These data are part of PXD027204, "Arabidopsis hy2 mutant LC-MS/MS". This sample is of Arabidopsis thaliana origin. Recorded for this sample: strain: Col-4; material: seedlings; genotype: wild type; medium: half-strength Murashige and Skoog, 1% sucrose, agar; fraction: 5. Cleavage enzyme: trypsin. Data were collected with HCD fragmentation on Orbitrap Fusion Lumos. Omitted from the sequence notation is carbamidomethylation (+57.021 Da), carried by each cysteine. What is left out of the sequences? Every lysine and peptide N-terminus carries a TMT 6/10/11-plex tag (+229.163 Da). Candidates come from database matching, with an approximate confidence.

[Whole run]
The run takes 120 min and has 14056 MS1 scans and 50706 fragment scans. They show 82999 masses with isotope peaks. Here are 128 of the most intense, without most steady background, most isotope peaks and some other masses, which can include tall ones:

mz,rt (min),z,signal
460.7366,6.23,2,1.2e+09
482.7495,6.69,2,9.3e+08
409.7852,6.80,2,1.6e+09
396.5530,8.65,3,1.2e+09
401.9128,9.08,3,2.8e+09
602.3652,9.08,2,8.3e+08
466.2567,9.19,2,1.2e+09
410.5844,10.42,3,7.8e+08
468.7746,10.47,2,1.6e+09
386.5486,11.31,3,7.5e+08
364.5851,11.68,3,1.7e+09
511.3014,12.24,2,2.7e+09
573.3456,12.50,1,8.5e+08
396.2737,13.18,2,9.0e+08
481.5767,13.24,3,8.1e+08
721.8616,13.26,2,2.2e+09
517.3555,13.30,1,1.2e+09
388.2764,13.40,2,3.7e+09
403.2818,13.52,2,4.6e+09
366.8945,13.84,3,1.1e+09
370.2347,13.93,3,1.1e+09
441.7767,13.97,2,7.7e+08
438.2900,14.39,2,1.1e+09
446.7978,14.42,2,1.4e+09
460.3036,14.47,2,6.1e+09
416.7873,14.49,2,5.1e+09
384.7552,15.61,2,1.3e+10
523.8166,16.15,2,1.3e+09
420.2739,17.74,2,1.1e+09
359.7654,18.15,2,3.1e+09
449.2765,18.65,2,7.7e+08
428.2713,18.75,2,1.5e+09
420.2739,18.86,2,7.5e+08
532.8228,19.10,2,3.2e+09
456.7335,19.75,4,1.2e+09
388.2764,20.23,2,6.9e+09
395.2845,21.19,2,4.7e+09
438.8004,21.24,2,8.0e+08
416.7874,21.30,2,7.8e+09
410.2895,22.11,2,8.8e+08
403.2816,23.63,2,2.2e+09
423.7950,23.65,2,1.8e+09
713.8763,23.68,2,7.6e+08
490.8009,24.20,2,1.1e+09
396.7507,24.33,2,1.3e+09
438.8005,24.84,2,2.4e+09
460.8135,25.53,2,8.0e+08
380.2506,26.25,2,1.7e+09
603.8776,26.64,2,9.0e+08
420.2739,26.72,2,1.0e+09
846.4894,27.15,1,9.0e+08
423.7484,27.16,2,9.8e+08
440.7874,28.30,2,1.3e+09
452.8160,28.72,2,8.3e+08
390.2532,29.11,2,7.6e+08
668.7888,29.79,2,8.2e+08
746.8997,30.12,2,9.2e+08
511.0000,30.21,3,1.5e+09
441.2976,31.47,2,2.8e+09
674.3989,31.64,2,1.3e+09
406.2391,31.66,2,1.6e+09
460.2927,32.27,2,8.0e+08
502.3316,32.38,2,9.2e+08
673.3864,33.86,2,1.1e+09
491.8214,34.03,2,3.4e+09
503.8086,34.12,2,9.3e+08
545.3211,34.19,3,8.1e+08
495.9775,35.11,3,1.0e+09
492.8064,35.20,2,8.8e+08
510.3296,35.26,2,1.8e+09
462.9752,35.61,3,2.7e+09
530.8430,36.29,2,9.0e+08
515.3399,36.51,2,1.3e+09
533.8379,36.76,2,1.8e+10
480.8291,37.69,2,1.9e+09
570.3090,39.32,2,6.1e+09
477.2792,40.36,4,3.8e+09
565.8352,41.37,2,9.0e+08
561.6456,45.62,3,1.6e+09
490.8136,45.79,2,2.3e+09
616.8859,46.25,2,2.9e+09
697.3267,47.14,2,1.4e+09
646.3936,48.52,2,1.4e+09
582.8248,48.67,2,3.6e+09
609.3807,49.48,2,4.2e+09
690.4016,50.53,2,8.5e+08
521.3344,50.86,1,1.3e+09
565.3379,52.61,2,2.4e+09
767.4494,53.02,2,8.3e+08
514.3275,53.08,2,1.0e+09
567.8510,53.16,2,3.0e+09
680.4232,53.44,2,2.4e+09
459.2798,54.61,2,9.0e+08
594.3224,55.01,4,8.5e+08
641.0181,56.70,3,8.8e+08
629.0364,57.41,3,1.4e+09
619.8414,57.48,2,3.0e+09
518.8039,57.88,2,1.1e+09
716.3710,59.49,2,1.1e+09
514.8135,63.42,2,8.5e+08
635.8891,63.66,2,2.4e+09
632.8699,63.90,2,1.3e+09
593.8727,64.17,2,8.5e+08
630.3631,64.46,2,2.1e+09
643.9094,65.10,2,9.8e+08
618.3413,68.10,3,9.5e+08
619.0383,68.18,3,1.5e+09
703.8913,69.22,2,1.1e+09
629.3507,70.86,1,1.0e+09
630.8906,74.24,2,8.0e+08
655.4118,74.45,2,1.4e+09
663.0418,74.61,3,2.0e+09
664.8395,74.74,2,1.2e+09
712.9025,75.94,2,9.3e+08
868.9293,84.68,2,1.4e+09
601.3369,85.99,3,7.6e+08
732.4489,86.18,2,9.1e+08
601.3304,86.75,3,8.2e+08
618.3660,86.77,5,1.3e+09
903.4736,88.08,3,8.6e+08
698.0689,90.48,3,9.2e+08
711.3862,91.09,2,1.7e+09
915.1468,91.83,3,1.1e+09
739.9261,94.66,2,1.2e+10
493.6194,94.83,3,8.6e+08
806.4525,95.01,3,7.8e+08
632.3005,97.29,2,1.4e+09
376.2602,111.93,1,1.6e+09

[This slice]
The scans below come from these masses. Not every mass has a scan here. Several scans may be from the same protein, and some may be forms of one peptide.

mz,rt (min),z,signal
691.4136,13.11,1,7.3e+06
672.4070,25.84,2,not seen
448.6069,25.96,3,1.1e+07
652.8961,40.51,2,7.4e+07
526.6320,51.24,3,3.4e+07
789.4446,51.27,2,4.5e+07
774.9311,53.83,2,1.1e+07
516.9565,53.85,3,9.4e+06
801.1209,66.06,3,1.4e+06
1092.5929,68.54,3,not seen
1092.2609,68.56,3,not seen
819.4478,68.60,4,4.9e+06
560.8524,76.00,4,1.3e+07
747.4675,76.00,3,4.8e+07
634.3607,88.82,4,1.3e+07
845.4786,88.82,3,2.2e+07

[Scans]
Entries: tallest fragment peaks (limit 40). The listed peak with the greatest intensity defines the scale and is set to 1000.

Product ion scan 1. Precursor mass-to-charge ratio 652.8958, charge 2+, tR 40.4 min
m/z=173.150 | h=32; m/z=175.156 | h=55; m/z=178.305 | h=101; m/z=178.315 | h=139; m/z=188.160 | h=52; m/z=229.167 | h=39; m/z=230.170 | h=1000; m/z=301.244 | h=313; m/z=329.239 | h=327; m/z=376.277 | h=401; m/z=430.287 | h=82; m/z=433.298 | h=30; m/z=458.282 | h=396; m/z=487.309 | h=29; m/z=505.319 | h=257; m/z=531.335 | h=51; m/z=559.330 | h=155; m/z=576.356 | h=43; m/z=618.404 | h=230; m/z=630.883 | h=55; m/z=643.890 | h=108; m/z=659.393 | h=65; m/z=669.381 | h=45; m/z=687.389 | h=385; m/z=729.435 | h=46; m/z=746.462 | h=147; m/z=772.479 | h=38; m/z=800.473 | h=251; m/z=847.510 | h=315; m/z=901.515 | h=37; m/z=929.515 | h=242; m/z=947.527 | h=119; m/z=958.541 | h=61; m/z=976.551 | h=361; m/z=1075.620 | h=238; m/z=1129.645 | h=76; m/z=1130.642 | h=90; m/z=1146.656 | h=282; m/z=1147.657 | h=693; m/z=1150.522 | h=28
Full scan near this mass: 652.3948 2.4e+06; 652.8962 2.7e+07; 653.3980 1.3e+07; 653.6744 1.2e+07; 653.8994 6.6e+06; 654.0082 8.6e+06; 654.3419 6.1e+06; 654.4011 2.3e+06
Peptide: VETQLEK (99%)
From: Neurofilament protein-like protein (At3g05900, F4J9K9)
Matched peaks: 376.277 is y1 | 505.319 is y2 | 618.404 is y3 | 746.462 is y4 | 847.510 is y5 | 976.551 is y6 | 329.239 is b1 | 458.282 is b2 | 559.330 is b3 | 687.389 is b4 | 800.473 is b5 | 929.515 is b6 | 487.309 is y2-H2O | 729.435 is y4-NH3 | 958.541 is y6-H2O | 669.381 is b4-H2O | 301.244 is a1 | 430.287 is a2 | 531.335 is a3 | 659.393 is a4 | 772.479 is a5 | 901.515 is a6 | 643.890 is p-H2O 2+ | 230.170 is cleaved tag

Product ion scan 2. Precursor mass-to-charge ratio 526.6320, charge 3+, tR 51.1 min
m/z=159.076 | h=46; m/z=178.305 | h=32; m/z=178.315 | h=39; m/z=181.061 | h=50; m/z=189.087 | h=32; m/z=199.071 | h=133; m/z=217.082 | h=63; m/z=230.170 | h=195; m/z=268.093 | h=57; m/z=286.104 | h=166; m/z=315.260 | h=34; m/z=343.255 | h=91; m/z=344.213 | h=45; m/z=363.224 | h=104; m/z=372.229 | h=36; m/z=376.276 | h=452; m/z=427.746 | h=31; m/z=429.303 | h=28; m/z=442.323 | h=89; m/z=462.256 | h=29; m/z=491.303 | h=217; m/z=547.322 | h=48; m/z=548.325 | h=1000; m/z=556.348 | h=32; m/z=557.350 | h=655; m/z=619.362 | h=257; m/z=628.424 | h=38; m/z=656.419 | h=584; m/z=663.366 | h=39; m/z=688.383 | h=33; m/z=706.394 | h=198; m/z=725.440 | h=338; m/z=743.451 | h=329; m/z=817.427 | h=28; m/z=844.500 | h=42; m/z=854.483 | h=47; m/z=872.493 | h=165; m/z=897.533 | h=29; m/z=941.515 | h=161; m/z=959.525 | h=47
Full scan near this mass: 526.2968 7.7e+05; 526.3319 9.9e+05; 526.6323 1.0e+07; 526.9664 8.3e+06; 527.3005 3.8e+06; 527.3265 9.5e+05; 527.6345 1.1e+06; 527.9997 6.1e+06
Peptide: IVDVSESAGDK (99%)
From: Neurofilament protein-like protein (At3g05900, F4J9K9)
Matched peaks: 376.276 is y1 | 491.303 is y2 | 548.325 is y3 | 619.362 is y4 | 706.394 is y5 | 343.255 is b1 | 442.323 is b2 | 557.350 is b3 | 656.419 is b4 | 743.451 is b5 | 872.493 is b6 | 959.525 is b7 | 688.383 is y5-H2O | 817.427 is y6-H2O | 725.440 is b5-H2O | 854.483 is b6-H2O | 941.515 is b7-H2O | 315.260 is a1 | 628.424 is a4 | 844.500 is a6 | 159.076 is int(SA) | 189.087 is int(SE-CO) | 199.071 is int(SE-H2O) | 217.082 is int(SE) | 230.170 is cleaved tag

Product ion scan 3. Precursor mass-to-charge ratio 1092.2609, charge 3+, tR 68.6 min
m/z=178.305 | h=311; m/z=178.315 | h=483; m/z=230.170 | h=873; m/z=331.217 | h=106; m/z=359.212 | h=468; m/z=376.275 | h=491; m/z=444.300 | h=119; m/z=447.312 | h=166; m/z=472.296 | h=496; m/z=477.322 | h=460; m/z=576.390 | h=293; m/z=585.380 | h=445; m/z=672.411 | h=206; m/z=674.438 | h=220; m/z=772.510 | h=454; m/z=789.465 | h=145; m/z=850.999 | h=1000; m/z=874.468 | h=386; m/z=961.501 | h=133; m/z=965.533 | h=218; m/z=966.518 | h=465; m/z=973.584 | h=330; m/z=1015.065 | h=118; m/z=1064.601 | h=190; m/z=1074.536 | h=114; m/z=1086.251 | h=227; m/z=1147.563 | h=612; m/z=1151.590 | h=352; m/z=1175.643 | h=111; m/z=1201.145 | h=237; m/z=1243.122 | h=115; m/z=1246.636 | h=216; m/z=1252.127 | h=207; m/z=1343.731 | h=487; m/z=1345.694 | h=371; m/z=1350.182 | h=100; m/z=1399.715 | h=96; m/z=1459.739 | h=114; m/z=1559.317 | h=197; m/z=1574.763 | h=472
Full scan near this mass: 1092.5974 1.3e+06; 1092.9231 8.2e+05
Peptide: EIISSDSADVVNDKPASDSNPVVTK (99%)
From: Neurofilament protein-like protein (At3g05900, F4J9K9)
Matched peaks: 376.275 is y1 | 477.322 is y2 | 576.390 is y3 | 772.510 is y5 | 973.584 is y7 | 1175.643 is y9 | 1343.731 is y11 | 850.999 is y12 2+ | 965.533 is y14 2+ | 1064.601 is y16 2+ | 1201.145 is y19 2+ | 359.212 is b1 | 472.296 is b2 | 585.380 is b3 | 672.411 is b4 | 874.468 is b6 | 961.501 is b7 | 1147.563 is b9 | 1246.636 is b10 | 1345.694 is b11 | 1459.739 is b12 | 1574.763 is b13 | 966.518 is b14 2+ | 1151.590 is b18 2+ | 1252.127 is b20 2+ | 1350.182 is b22 2+ | 1399.715 is b23 2+ | 1243.122 is b20-H2O 2+ | 331.217 is a1 | 444.300 is a2 | 1086.251 is p-H2O 3+ | 230.170 is cleaved tag

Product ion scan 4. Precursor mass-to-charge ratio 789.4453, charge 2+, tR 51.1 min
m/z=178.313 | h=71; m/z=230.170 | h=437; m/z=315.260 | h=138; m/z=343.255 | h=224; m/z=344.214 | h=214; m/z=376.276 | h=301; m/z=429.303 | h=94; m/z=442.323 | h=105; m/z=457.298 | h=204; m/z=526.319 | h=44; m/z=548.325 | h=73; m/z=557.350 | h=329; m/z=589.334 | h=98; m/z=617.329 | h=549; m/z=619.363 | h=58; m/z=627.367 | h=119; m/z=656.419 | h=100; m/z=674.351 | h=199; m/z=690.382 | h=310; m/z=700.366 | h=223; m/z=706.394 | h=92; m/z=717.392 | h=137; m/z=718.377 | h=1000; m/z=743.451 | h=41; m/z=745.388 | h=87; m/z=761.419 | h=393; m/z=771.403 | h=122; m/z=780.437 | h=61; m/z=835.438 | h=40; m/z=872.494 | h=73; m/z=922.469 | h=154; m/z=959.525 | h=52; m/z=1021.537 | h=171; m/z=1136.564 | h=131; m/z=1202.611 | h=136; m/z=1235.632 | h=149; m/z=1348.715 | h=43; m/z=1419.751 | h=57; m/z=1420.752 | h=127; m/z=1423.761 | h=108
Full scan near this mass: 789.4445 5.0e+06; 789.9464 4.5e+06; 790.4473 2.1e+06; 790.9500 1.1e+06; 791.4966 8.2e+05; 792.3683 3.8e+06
The same neutral mass as scan 2, at another charge and at about the same time. The peaks in common include scan 2's b4, b5, b6, b7, y1, y3, y4 and y5.
Peptide: IVDVSESAGDK (99%)
From: Neurofilament protein-like protein (At3g05900, F4J9K9)
Matched peaks: 376.276 is y1 | 548.325 is y3 | 619.363 is y4 | 706.394 is y5 | 835.438 is y6 | 922.469 is y7 | 1021.537 is y8 | 1136.564 is y9 | 1235.632 is y10 | 343.255 is b1 | 442.323 is b2 | 557.350 is b3 | 656.419 is b4 | 743.451 is b5 | 872.494 is b6 | 959.525 is b7 | 1202.611 is b10 | 315.260 is a1 | 780.437 is p-H2O 2+ | 230.170 is cleaved tag

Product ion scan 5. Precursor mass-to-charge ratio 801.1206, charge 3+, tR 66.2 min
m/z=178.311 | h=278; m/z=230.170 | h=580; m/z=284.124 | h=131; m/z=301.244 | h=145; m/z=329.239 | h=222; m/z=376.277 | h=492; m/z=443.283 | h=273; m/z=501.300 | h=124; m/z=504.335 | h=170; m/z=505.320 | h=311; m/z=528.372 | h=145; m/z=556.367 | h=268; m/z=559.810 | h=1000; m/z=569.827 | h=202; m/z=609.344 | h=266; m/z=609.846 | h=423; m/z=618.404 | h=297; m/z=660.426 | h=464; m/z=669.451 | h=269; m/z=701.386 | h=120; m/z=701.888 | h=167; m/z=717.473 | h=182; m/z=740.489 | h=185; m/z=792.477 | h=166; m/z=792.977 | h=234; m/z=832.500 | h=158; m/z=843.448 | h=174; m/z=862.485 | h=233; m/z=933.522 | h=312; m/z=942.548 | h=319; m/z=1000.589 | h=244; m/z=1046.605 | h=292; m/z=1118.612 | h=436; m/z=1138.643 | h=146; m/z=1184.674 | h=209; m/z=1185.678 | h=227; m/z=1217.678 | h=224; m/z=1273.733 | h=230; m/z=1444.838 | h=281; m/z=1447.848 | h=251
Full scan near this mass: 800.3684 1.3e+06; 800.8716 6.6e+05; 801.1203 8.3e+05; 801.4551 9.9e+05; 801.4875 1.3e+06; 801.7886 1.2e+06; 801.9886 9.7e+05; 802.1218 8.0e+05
Peptide: KETEGDVPSPADVIEK (99%)
From: Neurofilament protein-like protein (At3g05900, F4J9K9)
Matched peaks: 376.277 is y1 | 505.320 is y2 | 618.404 is y3 | 717.473 is y4 | 832.500 is y5 | 1000.589 is y7 | 1184.674 is y9 | 843.448 is y14 2+ | 1118.612 is b6 | 559.810 is b6 2+ | 1217.678 is b7 | 609.344 is b7 2+ | 701.386 is b9 2+ | 284.124 is int(PAD) | 230.170 is cleaved tag | 701.888 is b9 2+ isotope | 1185.678 is y9 isotope
Looks chimeric with: VNILASDGVQK/2 at m/z 801.49, with 443.283 is b2 | 504.335 is y2 | 556.367 is b3 | 660.426 is y4 | 669.451 is b4 | 740.489 is b5 | 862.485 is y6 | 933.522 is y7 | 942.548 is b7 | 1046.605 is y8 | 1273.733 is y10

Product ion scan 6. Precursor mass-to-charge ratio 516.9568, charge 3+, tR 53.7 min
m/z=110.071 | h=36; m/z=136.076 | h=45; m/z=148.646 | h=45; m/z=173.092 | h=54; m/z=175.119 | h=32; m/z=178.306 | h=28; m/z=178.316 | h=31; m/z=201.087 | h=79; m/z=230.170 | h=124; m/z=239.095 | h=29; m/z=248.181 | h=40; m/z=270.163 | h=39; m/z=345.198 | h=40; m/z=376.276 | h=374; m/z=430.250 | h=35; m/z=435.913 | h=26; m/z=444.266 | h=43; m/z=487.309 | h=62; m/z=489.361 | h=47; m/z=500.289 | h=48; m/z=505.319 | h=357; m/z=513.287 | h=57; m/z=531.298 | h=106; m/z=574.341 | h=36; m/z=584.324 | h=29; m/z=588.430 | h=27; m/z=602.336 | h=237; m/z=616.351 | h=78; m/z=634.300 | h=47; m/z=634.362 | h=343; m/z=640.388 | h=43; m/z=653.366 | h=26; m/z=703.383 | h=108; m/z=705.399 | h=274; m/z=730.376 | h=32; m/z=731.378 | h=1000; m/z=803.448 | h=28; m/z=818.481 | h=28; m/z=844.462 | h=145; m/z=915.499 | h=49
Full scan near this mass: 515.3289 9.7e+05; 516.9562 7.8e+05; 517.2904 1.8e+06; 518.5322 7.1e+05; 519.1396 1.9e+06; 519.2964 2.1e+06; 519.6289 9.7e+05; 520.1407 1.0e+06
Peptide: DVSAEIAEEK (99%)
From: Neurofilament protein-like protein (At3g05900, F4J9K9)
Matched peaks: 376.276 is y1 | 505.319 is y2 | 634.362 is y3 | 705.399 is y4 | 818.481 is y5 | 345.198 is b1 | 444.266 is b2 | 531.298 is b3 | 602.336 is b4 | 731.378 is b5 | 844.462 is b6 | 915.499 is b7 | 487.309 is y2-H2O | 616.351 is y3-H2O | 513.287 is b3-H2O | 584.324 is b4-H2O | 574.341 is a4 | 703.383 is a5 | 173.092 is int(AE-CO) | 201.087 is int(AE) | 230.170 is cleaved tag

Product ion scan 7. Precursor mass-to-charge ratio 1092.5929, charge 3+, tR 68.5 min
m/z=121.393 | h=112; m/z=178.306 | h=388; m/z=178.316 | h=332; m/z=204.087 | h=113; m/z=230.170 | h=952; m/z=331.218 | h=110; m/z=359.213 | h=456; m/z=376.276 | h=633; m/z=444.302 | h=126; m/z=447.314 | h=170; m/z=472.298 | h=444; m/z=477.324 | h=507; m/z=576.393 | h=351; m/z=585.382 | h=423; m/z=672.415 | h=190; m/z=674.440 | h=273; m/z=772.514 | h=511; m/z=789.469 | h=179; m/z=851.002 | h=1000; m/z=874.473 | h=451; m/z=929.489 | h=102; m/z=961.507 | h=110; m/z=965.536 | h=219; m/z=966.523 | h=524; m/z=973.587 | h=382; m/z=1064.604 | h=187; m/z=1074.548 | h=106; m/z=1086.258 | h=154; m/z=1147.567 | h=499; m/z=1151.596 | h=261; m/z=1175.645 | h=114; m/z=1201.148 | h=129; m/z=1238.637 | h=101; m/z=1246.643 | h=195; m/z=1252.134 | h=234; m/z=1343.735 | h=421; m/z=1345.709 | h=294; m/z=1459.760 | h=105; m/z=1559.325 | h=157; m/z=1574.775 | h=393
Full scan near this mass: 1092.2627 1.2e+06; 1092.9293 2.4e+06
Peptide: EIISSDSADVVNDKPASDSNPVVTK picked at isotope +1 (99%)
From: Neurofilament protein-like protein (At3g05900, F4J9K9)
Matched peaks: 376.276 is y1 | 477.324 is y2 | 576.393 is y3 | 772.514 is y5 | 973.587 is y7 | 1175.645 is y9 | 1343.735 is y11 | 851.002 is y12 2+ | 965.536 is y14 2+ | 1064.604 is y16 2+ | 1201.148 is y19 2+ | 359.213 is b1 | 472.298 is b2 | 585.382 is b3 | 672.415 is b4 | 874.473 is b6 | 961.507 is b7 | 1147.567 is b9 | 1246.643 is b10 | 1345.709 is b11 | 1459.760 is b12 | 1574.775 is b13 | 966.523 is b14 2+ | 1151.596 is b18 2+ | 1252.134 is b20 2+ | 331.218 is a1 | 444.302 is a2 | 1086.258 is p-H2O 3+ | 230.170 is cleaved tag

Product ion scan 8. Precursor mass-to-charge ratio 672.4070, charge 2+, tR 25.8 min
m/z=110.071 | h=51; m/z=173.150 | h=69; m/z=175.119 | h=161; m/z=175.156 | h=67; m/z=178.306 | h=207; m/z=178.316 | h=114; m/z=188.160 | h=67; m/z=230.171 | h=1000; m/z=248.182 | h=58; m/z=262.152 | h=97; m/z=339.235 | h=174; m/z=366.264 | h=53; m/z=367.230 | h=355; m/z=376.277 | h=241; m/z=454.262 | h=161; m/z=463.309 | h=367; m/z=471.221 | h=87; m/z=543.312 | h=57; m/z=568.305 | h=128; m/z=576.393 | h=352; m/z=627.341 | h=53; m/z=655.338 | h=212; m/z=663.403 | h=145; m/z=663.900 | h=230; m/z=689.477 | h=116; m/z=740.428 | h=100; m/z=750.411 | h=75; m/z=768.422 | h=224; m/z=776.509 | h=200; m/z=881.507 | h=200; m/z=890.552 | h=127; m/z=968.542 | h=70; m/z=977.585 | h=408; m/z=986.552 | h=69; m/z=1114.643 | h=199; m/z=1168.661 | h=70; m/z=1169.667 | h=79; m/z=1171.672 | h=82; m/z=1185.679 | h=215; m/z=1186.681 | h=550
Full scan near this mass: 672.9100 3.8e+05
Peptide: HSNSIISK (99%)
From: Neurofilament protein-like protein (At3g05900, F4J9K9)
Matched peaks: 376.277 is y1 | 463.309 is y2 | 576.393 is y3 | 689.477 is y4 | 776.509 is y5 | 890.552 is y6 | 977.585 is y7 | 367.230 is b1 | 454.262 is b2 | 568.305 is b3 | 655.338 is b4 | 768.422 is b5 | 881.507 is b6 | 968.542 is b7 | 750.411 is b5-H2O | 339.235 is a1 | 627.341 is a4 | 740.428 is a5 | 663.403 is p-H2O 2+ | 663.900 is p-NH3 2+ | 110.071 is H immonium | 230.171 is cleaved tag

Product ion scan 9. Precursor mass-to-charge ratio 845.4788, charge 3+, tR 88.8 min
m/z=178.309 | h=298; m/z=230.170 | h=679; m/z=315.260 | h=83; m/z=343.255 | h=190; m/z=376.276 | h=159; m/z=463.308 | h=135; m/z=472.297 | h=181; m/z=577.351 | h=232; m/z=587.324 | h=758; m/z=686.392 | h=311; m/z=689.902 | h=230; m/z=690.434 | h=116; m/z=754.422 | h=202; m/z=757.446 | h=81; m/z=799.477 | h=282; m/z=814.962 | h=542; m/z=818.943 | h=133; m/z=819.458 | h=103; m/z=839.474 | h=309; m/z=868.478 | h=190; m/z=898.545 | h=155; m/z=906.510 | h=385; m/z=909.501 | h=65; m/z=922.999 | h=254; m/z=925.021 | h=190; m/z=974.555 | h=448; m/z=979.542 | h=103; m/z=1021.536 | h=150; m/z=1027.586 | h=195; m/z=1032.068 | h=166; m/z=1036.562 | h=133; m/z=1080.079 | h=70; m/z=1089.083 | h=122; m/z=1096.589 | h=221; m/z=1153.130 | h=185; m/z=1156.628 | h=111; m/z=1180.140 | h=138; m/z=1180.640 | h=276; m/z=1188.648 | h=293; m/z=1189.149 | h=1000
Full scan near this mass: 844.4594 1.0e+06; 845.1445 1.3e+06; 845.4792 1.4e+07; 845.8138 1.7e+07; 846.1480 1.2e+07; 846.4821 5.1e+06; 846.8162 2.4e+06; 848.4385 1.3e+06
Peptide: LEDVIVEEKDSEINSK (99%)
From: Neurofilament protein-like protein (At3g05900, F4J9K9)
Matched peaks: 376.276 is y1 | 463.308 is y2 | 577.351 is y3 | 690.434 is y4 | 906.510 is y6 | 1021.536 is y7 | 689.902 is y8 2+ | 754.422 is y9 2+ | 818.943 is y10 2+ | 868.478 is y11 2+ | 925.021 is y12 2+ | 974.555 is y13 2+ | 1032.068 is y14 2+ | 1096.589 is y15 2+ | 343.255 is b1 | 472.297 is b2 | 587.324 is b3 | 686.392 is b4 | 799.477 is b5 | 898.545 is b6 | 1027.586 is b7 | 1156.628 is b8 | 757.446 is b9 2+ | 814.962 is b10 2+ | 922.999 is b12 2+ | 979.542 is b13 2+ | 1036.562 is b14 2+ | 1080.079 is b15 2+ | 315.260 is a1 | 839.474 is p-H2O 3+ | 230.170 is cleaved tag

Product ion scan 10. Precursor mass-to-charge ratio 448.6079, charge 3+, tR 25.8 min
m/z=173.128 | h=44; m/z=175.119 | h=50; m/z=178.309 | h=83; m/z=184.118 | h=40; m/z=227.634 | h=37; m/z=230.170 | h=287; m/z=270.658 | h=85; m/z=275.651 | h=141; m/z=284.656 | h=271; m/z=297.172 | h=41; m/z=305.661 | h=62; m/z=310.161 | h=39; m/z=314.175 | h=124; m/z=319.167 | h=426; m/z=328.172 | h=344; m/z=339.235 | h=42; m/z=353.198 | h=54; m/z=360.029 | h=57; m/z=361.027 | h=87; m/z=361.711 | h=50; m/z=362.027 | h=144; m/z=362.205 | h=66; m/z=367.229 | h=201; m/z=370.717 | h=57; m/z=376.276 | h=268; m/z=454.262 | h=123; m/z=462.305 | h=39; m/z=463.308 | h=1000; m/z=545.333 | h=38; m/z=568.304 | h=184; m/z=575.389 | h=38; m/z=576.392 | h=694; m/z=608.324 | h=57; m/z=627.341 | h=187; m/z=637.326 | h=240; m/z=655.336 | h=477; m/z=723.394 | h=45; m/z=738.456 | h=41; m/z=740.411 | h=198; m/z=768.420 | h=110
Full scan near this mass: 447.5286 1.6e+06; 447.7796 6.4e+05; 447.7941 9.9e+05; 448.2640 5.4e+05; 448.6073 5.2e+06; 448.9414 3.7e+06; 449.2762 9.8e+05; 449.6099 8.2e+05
The same neutral mass as scan 8, at another charge and at about the same time. Recurring here: that scan's b1, b2, b3, b4, b5, y1, y2 and y3.
Peptide: HSNSIISK (99%)
From: Neurofilament protein-like protein (At3g05900, F4J9K9)
Matched peaks: 376.276 is y1 | 463.308 is y2 | 576.392 is y3 | 367.229 is b1 | 184.118 is b1 2+ | 454.262 is b2 | 227.634 is b2 2+ | 568.304 is b3 | 284.656 is b3 2+ | 655.336 is b4 | 328.172 is b4 2+ | 768.420 is b5 | 275.651 is b3-H2O 2+ | 637.326 is b4-H2O | 319.167 is b4-H2O 2+ | 339.235 is a1 | 627.341 is a4 | 230.170 is cleaved tag

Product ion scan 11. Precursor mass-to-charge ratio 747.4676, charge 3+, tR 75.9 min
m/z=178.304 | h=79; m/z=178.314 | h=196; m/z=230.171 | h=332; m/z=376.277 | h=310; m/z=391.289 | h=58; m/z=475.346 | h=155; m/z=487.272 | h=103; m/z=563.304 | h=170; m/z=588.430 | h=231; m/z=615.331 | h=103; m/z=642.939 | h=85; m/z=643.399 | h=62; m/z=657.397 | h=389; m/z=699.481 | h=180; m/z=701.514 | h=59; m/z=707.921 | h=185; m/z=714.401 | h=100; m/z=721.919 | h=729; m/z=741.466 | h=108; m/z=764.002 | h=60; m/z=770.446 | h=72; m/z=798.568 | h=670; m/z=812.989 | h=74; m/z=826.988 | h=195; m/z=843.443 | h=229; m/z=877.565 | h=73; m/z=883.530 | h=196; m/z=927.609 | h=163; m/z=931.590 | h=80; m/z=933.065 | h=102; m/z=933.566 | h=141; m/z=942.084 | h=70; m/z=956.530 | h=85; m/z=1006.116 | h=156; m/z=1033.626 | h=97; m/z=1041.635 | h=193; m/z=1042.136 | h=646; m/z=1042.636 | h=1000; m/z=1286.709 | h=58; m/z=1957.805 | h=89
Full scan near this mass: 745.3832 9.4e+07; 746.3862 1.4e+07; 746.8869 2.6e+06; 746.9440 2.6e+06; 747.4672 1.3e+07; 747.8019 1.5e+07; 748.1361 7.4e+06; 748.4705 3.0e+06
Peptide: GAEQVELKEPILVK (99%)
From: Neurofilament protein-like protein (At3g05900, F4J9K9)
Matched peaks: 376.277 is y1 | 475.346 is y2 | 588.430 is y3 | 701.514 is y4 | 798.568 is y5 | 927.609 is y6 | 642.939 is y7 2+ | 699.481 is y8 2+ | 764.002 is y9 2+ | 877.565 is y11 2+ | 942.084 is y12 2+ | 487.272 is b3 | 615.331 is b4 | 714.401 is b5 | 843.443 is b6 | 956.530 is b7 | 657.397 is b8 2+ | 721.919 is b9 2+ | 770.446 is b10 2+ | 826.988 is b11 2+ | 883.530 is b12 2+ | 933.065 is b13 2+ | 933.566 is y12-NH3 2+ | 741.466 is p-H2O 3+ | 230.171 is cleaved tag

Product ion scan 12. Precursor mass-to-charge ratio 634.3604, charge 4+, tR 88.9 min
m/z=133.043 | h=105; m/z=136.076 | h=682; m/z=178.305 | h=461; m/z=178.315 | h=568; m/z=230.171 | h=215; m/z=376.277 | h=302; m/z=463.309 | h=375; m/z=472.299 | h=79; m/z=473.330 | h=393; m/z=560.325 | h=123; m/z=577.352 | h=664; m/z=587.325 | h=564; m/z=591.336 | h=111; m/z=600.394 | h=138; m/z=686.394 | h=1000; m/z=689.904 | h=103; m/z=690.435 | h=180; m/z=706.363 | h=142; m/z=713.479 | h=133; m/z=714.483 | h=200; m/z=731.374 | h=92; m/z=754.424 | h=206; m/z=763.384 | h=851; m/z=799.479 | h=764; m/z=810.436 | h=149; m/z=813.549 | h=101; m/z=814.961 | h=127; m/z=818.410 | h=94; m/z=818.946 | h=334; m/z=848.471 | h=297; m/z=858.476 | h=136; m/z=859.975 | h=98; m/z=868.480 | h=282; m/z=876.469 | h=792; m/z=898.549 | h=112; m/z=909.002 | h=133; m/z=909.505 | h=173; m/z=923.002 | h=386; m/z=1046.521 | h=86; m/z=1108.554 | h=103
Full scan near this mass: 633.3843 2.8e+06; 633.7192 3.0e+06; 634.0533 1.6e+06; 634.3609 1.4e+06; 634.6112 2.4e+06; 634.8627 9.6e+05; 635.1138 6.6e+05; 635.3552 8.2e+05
The same neutral mass as scan 9, in a different charge state and at about the same time. The peaks in common include that scan's y1, y2, y3, y4, y8 2+, y9 2+, y10 2+ and y11 2+.
Peptide: LEDVIVEEKDSEINSK (99%)
From: Neurofilament protein-like protein (At3g05900, F4J9K9)
Matched peaks: 376.277 is y1 | 463.309 is y2 | 577.352 is y3 | 690.435 is y4 | 689.904 is y8 2+ | 754.424 is y9 2+ | 818.946 is y10 2+ | 868.480 is y11 2+ | 472.299 is b2 | 587.325 is b3 | 686.394 is b4 | 799.479 is b5 | 898.549 is b6 | 814.961 is b10 2+ | 858.476 is b11 2+ | 923.002 is b12 2+ | 560.325 is y3-NH3 | 810.436 is y10-NH3 2+ | 859.975 is y11-NH3 2+ | 230.171 is cleaved tag

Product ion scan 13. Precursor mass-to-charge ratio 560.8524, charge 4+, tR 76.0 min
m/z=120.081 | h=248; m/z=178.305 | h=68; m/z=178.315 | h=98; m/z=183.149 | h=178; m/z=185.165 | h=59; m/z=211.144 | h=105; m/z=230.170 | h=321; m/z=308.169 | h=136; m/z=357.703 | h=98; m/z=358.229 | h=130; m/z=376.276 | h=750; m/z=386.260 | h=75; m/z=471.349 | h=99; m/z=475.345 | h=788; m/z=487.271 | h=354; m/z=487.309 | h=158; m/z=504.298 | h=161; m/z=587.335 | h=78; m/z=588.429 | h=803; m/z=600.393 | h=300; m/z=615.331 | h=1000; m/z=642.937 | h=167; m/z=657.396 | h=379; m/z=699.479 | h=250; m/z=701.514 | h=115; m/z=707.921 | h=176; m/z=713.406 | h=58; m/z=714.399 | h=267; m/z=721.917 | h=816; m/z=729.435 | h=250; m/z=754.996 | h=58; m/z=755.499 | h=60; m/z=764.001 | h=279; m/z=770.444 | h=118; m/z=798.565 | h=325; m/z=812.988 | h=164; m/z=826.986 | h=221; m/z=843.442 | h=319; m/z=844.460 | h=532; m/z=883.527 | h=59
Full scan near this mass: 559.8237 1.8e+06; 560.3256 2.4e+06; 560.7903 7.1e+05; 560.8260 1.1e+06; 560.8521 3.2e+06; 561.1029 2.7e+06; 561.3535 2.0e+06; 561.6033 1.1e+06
Same neutral mass as scan 11, at another charge and at about the same time. Recurring here: scan 11's y1, y2, y3, y4, y5, y7 2+, y8 2+ and y9 2+.
Peptide: GAEQVELKEPILVK (99%)
From: Neurofilament protein-like protein (At3g05900, F4J9K9)
Matched peaks: 376.276 is y1 | 475.345 is y2 | 588.429 is y3 | 701.514 is y4 | 798.565 is y5 | 642.937 is y7 2+ | 699.479 is y8 2+ | 764.001 is y9 2+ | 358.229 is b2 | 487.271 is b3 | 615.331 is b4 | 714.399 is b5 | 843.442 is b6 | 657.396 is b8 2+ | 721.917 is b9 2+ | 770.444 is b10 2+ | 826.986 is b11 2+ | 883.527 is b12 2+ | 754.996 is y9-H2O 2+ | 713.406 is b9-NH3 2+ | 587.335 is a4 | 183.149 is int(PI-CO) | 211.144 is int(PI) | 471.349 is int(LK) | 487.309 is int(KE) | 600.393 is int(ELK) | 729.435 is int(ELKE) | 230.170 is cleaved tag | 755.499 is y9-H2O 2+ isotope

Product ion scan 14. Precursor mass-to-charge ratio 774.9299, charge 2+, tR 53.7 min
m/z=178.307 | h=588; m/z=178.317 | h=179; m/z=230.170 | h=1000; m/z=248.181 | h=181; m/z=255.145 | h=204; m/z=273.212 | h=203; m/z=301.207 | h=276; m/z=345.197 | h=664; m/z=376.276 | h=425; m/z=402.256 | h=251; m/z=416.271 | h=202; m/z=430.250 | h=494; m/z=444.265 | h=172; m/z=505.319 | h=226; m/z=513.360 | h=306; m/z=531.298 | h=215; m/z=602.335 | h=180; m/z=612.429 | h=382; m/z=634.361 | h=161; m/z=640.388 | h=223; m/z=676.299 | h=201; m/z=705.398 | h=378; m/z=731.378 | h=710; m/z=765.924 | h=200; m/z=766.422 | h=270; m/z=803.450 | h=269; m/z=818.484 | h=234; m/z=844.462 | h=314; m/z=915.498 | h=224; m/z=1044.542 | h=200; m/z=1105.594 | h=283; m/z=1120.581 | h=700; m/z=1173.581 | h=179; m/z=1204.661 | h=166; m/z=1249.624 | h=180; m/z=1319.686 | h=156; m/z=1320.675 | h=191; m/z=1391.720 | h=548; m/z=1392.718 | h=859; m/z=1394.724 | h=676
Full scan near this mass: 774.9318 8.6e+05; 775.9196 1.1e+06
Same neutral mass as scan 6, in a different charge state and at about the same time. Shared peaks include that scan's b5, b6, b7, y1, y2, y3, y4 and y5.
Peptide: DVSAEIAEEK (99%)
From: Neurofilament protein-like protein (At3g05900, F4J9K9)
Matched peaks: 376.276 is y1 | 505.319 is y2 | 634.361 is y3 | 705.398 is y4 | 818.484 is y5 | 1105.594 is y8 | 1204.661 is y9 | 345.197 is b1 | 444.265 is b2 | 531.298 is b3 | 602.335 is b4 | 731.378 is b5 | 844.462 is b6 | 915.498 is b7 | 1044.542 is b8 | 1173.581 is b9 | 416.271 is a2 | 765.924 is p-H2O 2+ | 766.422 is p-NH3 2+ | 230.170 is cleaved tag
Looks chimeric with: AEPIYITTCPR/2 at m/z 775.42, with 430.250 is b2 | 640.388 is b4 | 803.450 is b5 | 1120.581 is y9 | 1249.624 is y10

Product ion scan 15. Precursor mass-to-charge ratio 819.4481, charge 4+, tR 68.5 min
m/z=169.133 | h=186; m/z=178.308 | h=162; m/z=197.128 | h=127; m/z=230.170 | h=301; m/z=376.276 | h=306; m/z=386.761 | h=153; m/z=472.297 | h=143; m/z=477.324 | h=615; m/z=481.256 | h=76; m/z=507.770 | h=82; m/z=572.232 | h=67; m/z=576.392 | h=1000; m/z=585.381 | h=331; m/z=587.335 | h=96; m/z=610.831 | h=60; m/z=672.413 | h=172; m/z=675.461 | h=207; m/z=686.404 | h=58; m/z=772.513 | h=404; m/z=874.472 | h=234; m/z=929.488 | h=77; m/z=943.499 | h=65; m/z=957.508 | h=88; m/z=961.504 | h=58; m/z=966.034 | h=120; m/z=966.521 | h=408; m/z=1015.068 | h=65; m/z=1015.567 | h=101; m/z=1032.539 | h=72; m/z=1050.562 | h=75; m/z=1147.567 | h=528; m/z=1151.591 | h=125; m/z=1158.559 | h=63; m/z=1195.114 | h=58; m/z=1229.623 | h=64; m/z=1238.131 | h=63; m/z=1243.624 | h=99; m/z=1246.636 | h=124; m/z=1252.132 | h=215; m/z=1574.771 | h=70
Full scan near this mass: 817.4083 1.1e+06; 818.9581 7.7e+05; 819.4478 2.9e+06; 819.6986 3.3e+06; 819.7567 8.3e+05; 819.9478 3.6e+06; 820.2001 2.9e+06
The same neutral mass as scan 3, at another charge and at about the same time. Shared peaks include that scan's b13, b14 2+, b18 2+, b20 2+, y1, y2, y3 and y5.
Peptide: EIISSDSADVVNDKPASDSNPVVTK (99%)
From: Neurofilament protein-like protein (At3g05900, F4J9K9)
Matched peaks: 376.276 is y1 | 477.324 is y2 | 576.392 is y3 | 675.461 is y4 | 772.513 is y5 | 386.761 is y5 2+ | 1015.068 is y15 2+ | 472.297 is b2 | 585.381 is b3 | 672.413 is b4 | 874.472 is b6 | 961.504 is b7 | 1032.539 is b8 | 1147.567 is b9 | 1246.636 is b10 | 1574.771 is b13 | 966.521 is b14 2+ | 1050.562 is b16 2+ | 1151.591 is b18 2+ | 1195.114 is b19 2+ | 1252.132 is b20 2+ | 943.499 is b7-H2O | 957.508 is b14-H2O 2+ | 1243.624 is b20-NH3 2+ | 169.133 is int(PV-CO) | 197.128 is int(PV) | 572.232 is int(PASDSN) | 587.335 is int(NDK) | 686.404 is int(VNDK) | 230.170 is cleaved tag | 1015.567 is y15 2+ isotope

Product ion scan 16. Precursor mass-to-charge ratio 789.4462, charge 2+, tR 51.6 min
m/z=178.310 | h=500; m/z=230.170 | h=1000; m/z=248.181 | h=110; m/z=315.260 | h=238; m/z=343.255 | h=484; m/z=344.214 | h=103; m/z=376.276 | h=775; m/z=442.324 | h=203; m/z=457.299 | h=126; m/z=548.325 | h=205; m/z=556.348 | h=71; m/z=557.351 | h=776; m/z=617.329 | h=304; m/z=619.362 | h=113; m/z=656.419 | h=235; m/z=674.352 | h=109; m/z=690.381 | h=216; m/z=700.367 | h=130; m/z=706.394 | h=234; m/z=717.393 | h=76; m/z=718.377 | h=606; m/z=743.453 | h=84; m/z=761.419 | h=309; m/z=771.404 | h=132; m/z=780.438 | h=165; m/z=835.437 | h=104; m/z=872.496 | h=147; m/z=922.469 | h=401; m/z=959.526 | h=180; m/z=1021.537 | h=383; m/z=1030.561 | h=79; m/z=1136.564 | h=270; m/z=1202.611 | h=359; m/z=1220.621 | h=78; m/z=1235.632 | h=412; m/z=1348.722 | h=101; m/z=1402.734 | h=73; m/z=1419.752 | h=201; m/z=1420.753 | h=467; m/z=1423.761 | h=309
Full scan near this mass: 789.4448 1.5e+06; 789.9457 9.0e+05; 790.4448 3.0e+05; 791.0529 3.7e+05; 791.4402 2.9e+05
The same precursor as scan 4. Shared peaks include scan 4's y3, y4, y5, y6, y7, y8, y9 and y10.
Peptide: IVDVSESAGDK (99%)
From: Neurofilament protein-like protein (At3g05900, F4J9K9)
Matched peaks: 376.276 is y1 | 548.325 is y3 | 619.362 is y4 | 706.394 is y5 | 835.437 is y6 | 922.469 is y7 | 1021.537 is y8 | 1136.564 is y9 | 1235.632 is y10 | 343.255 is b1 | 442.324 is b2 | 557.351 is b3 | 656.419 is b4 | 743.453 is b5 | 872.496 is b6 | 959.526 is b7 | 1030.561 is b8 | 1202.611 is b10 | 315.260 is a1 | 780.438 is p-H2O 2+ | 230.170 is cleaved tag

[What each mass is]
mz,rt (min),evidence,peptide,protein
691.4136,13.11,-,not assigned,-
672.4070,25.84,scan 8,HSNSIISK,Neurofilament protein-like protein (F4J9K9)
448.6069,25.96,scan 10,HSNSIISK,Neurofilament protein-like protein (F4J9K9)
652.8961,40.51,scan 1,VETQLEK,Neurofilament protein-like protein (F4J9K9)
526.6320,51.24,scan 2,IVDVSESAGDK,Neurofilament protein-like protein (F4J9K9)
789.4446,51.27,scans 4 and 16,IVDVSESAGDK,Neurofilament protein-like protein (F4J9K9)
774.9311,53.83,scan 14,DVSAEIAEEK,Neurofilament protein-like protein (F4J9K9)
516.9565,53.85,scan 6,DVSAEIAEEK,Neurofilament protein-like protein (F4J9K9)
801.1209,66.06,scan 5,KETEGDVPSPADVIEK,Neurofilament protein-like protein (F4J9K9)
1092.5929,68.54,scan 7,EIISSDSADVVNDKPASDSNPVVTK picked at isotope +1,Neurofilament protein-like protein (F4J9K9)
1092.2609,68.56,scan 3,EIISSDSADVVNDKPASDSNPVVTK,Neurofilament protein-like protein (F4J9K9)
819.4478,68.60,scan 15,EIISSDSADVVNDKPASDSNPVVTK,Neurofilament protein-like protein (F4J9K9)
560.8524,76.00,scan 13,GAEQVELKEPILVK,Neurofilament protein-like protein (F4J9K9)
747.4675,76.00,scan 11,GAEQVELKEPILVK,Neurofilament protein-like protein (F4J9K9)
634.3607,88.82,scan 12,LEDVIVEEKDSEINSK,Neurofilament protein-like protein (F4J9K9)
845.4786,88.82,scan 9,LEDVIVEEKDSEINSK,Neurofilament protein-like protein (F4J9K9)

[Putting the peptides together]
- Scans 1, 2, 3, 4, 5, 6, 7, 8, 9, 10, 11, 12, 13, 14, 15 and 16: 8 peptides of Neurofilament protein-like protein (At3g05900, F4J9K9). These scans cover residues 31-55, 99-112, 201-211, 223-232, 251-257, 288-303, 506-521 and 633-640 of its 673 residues.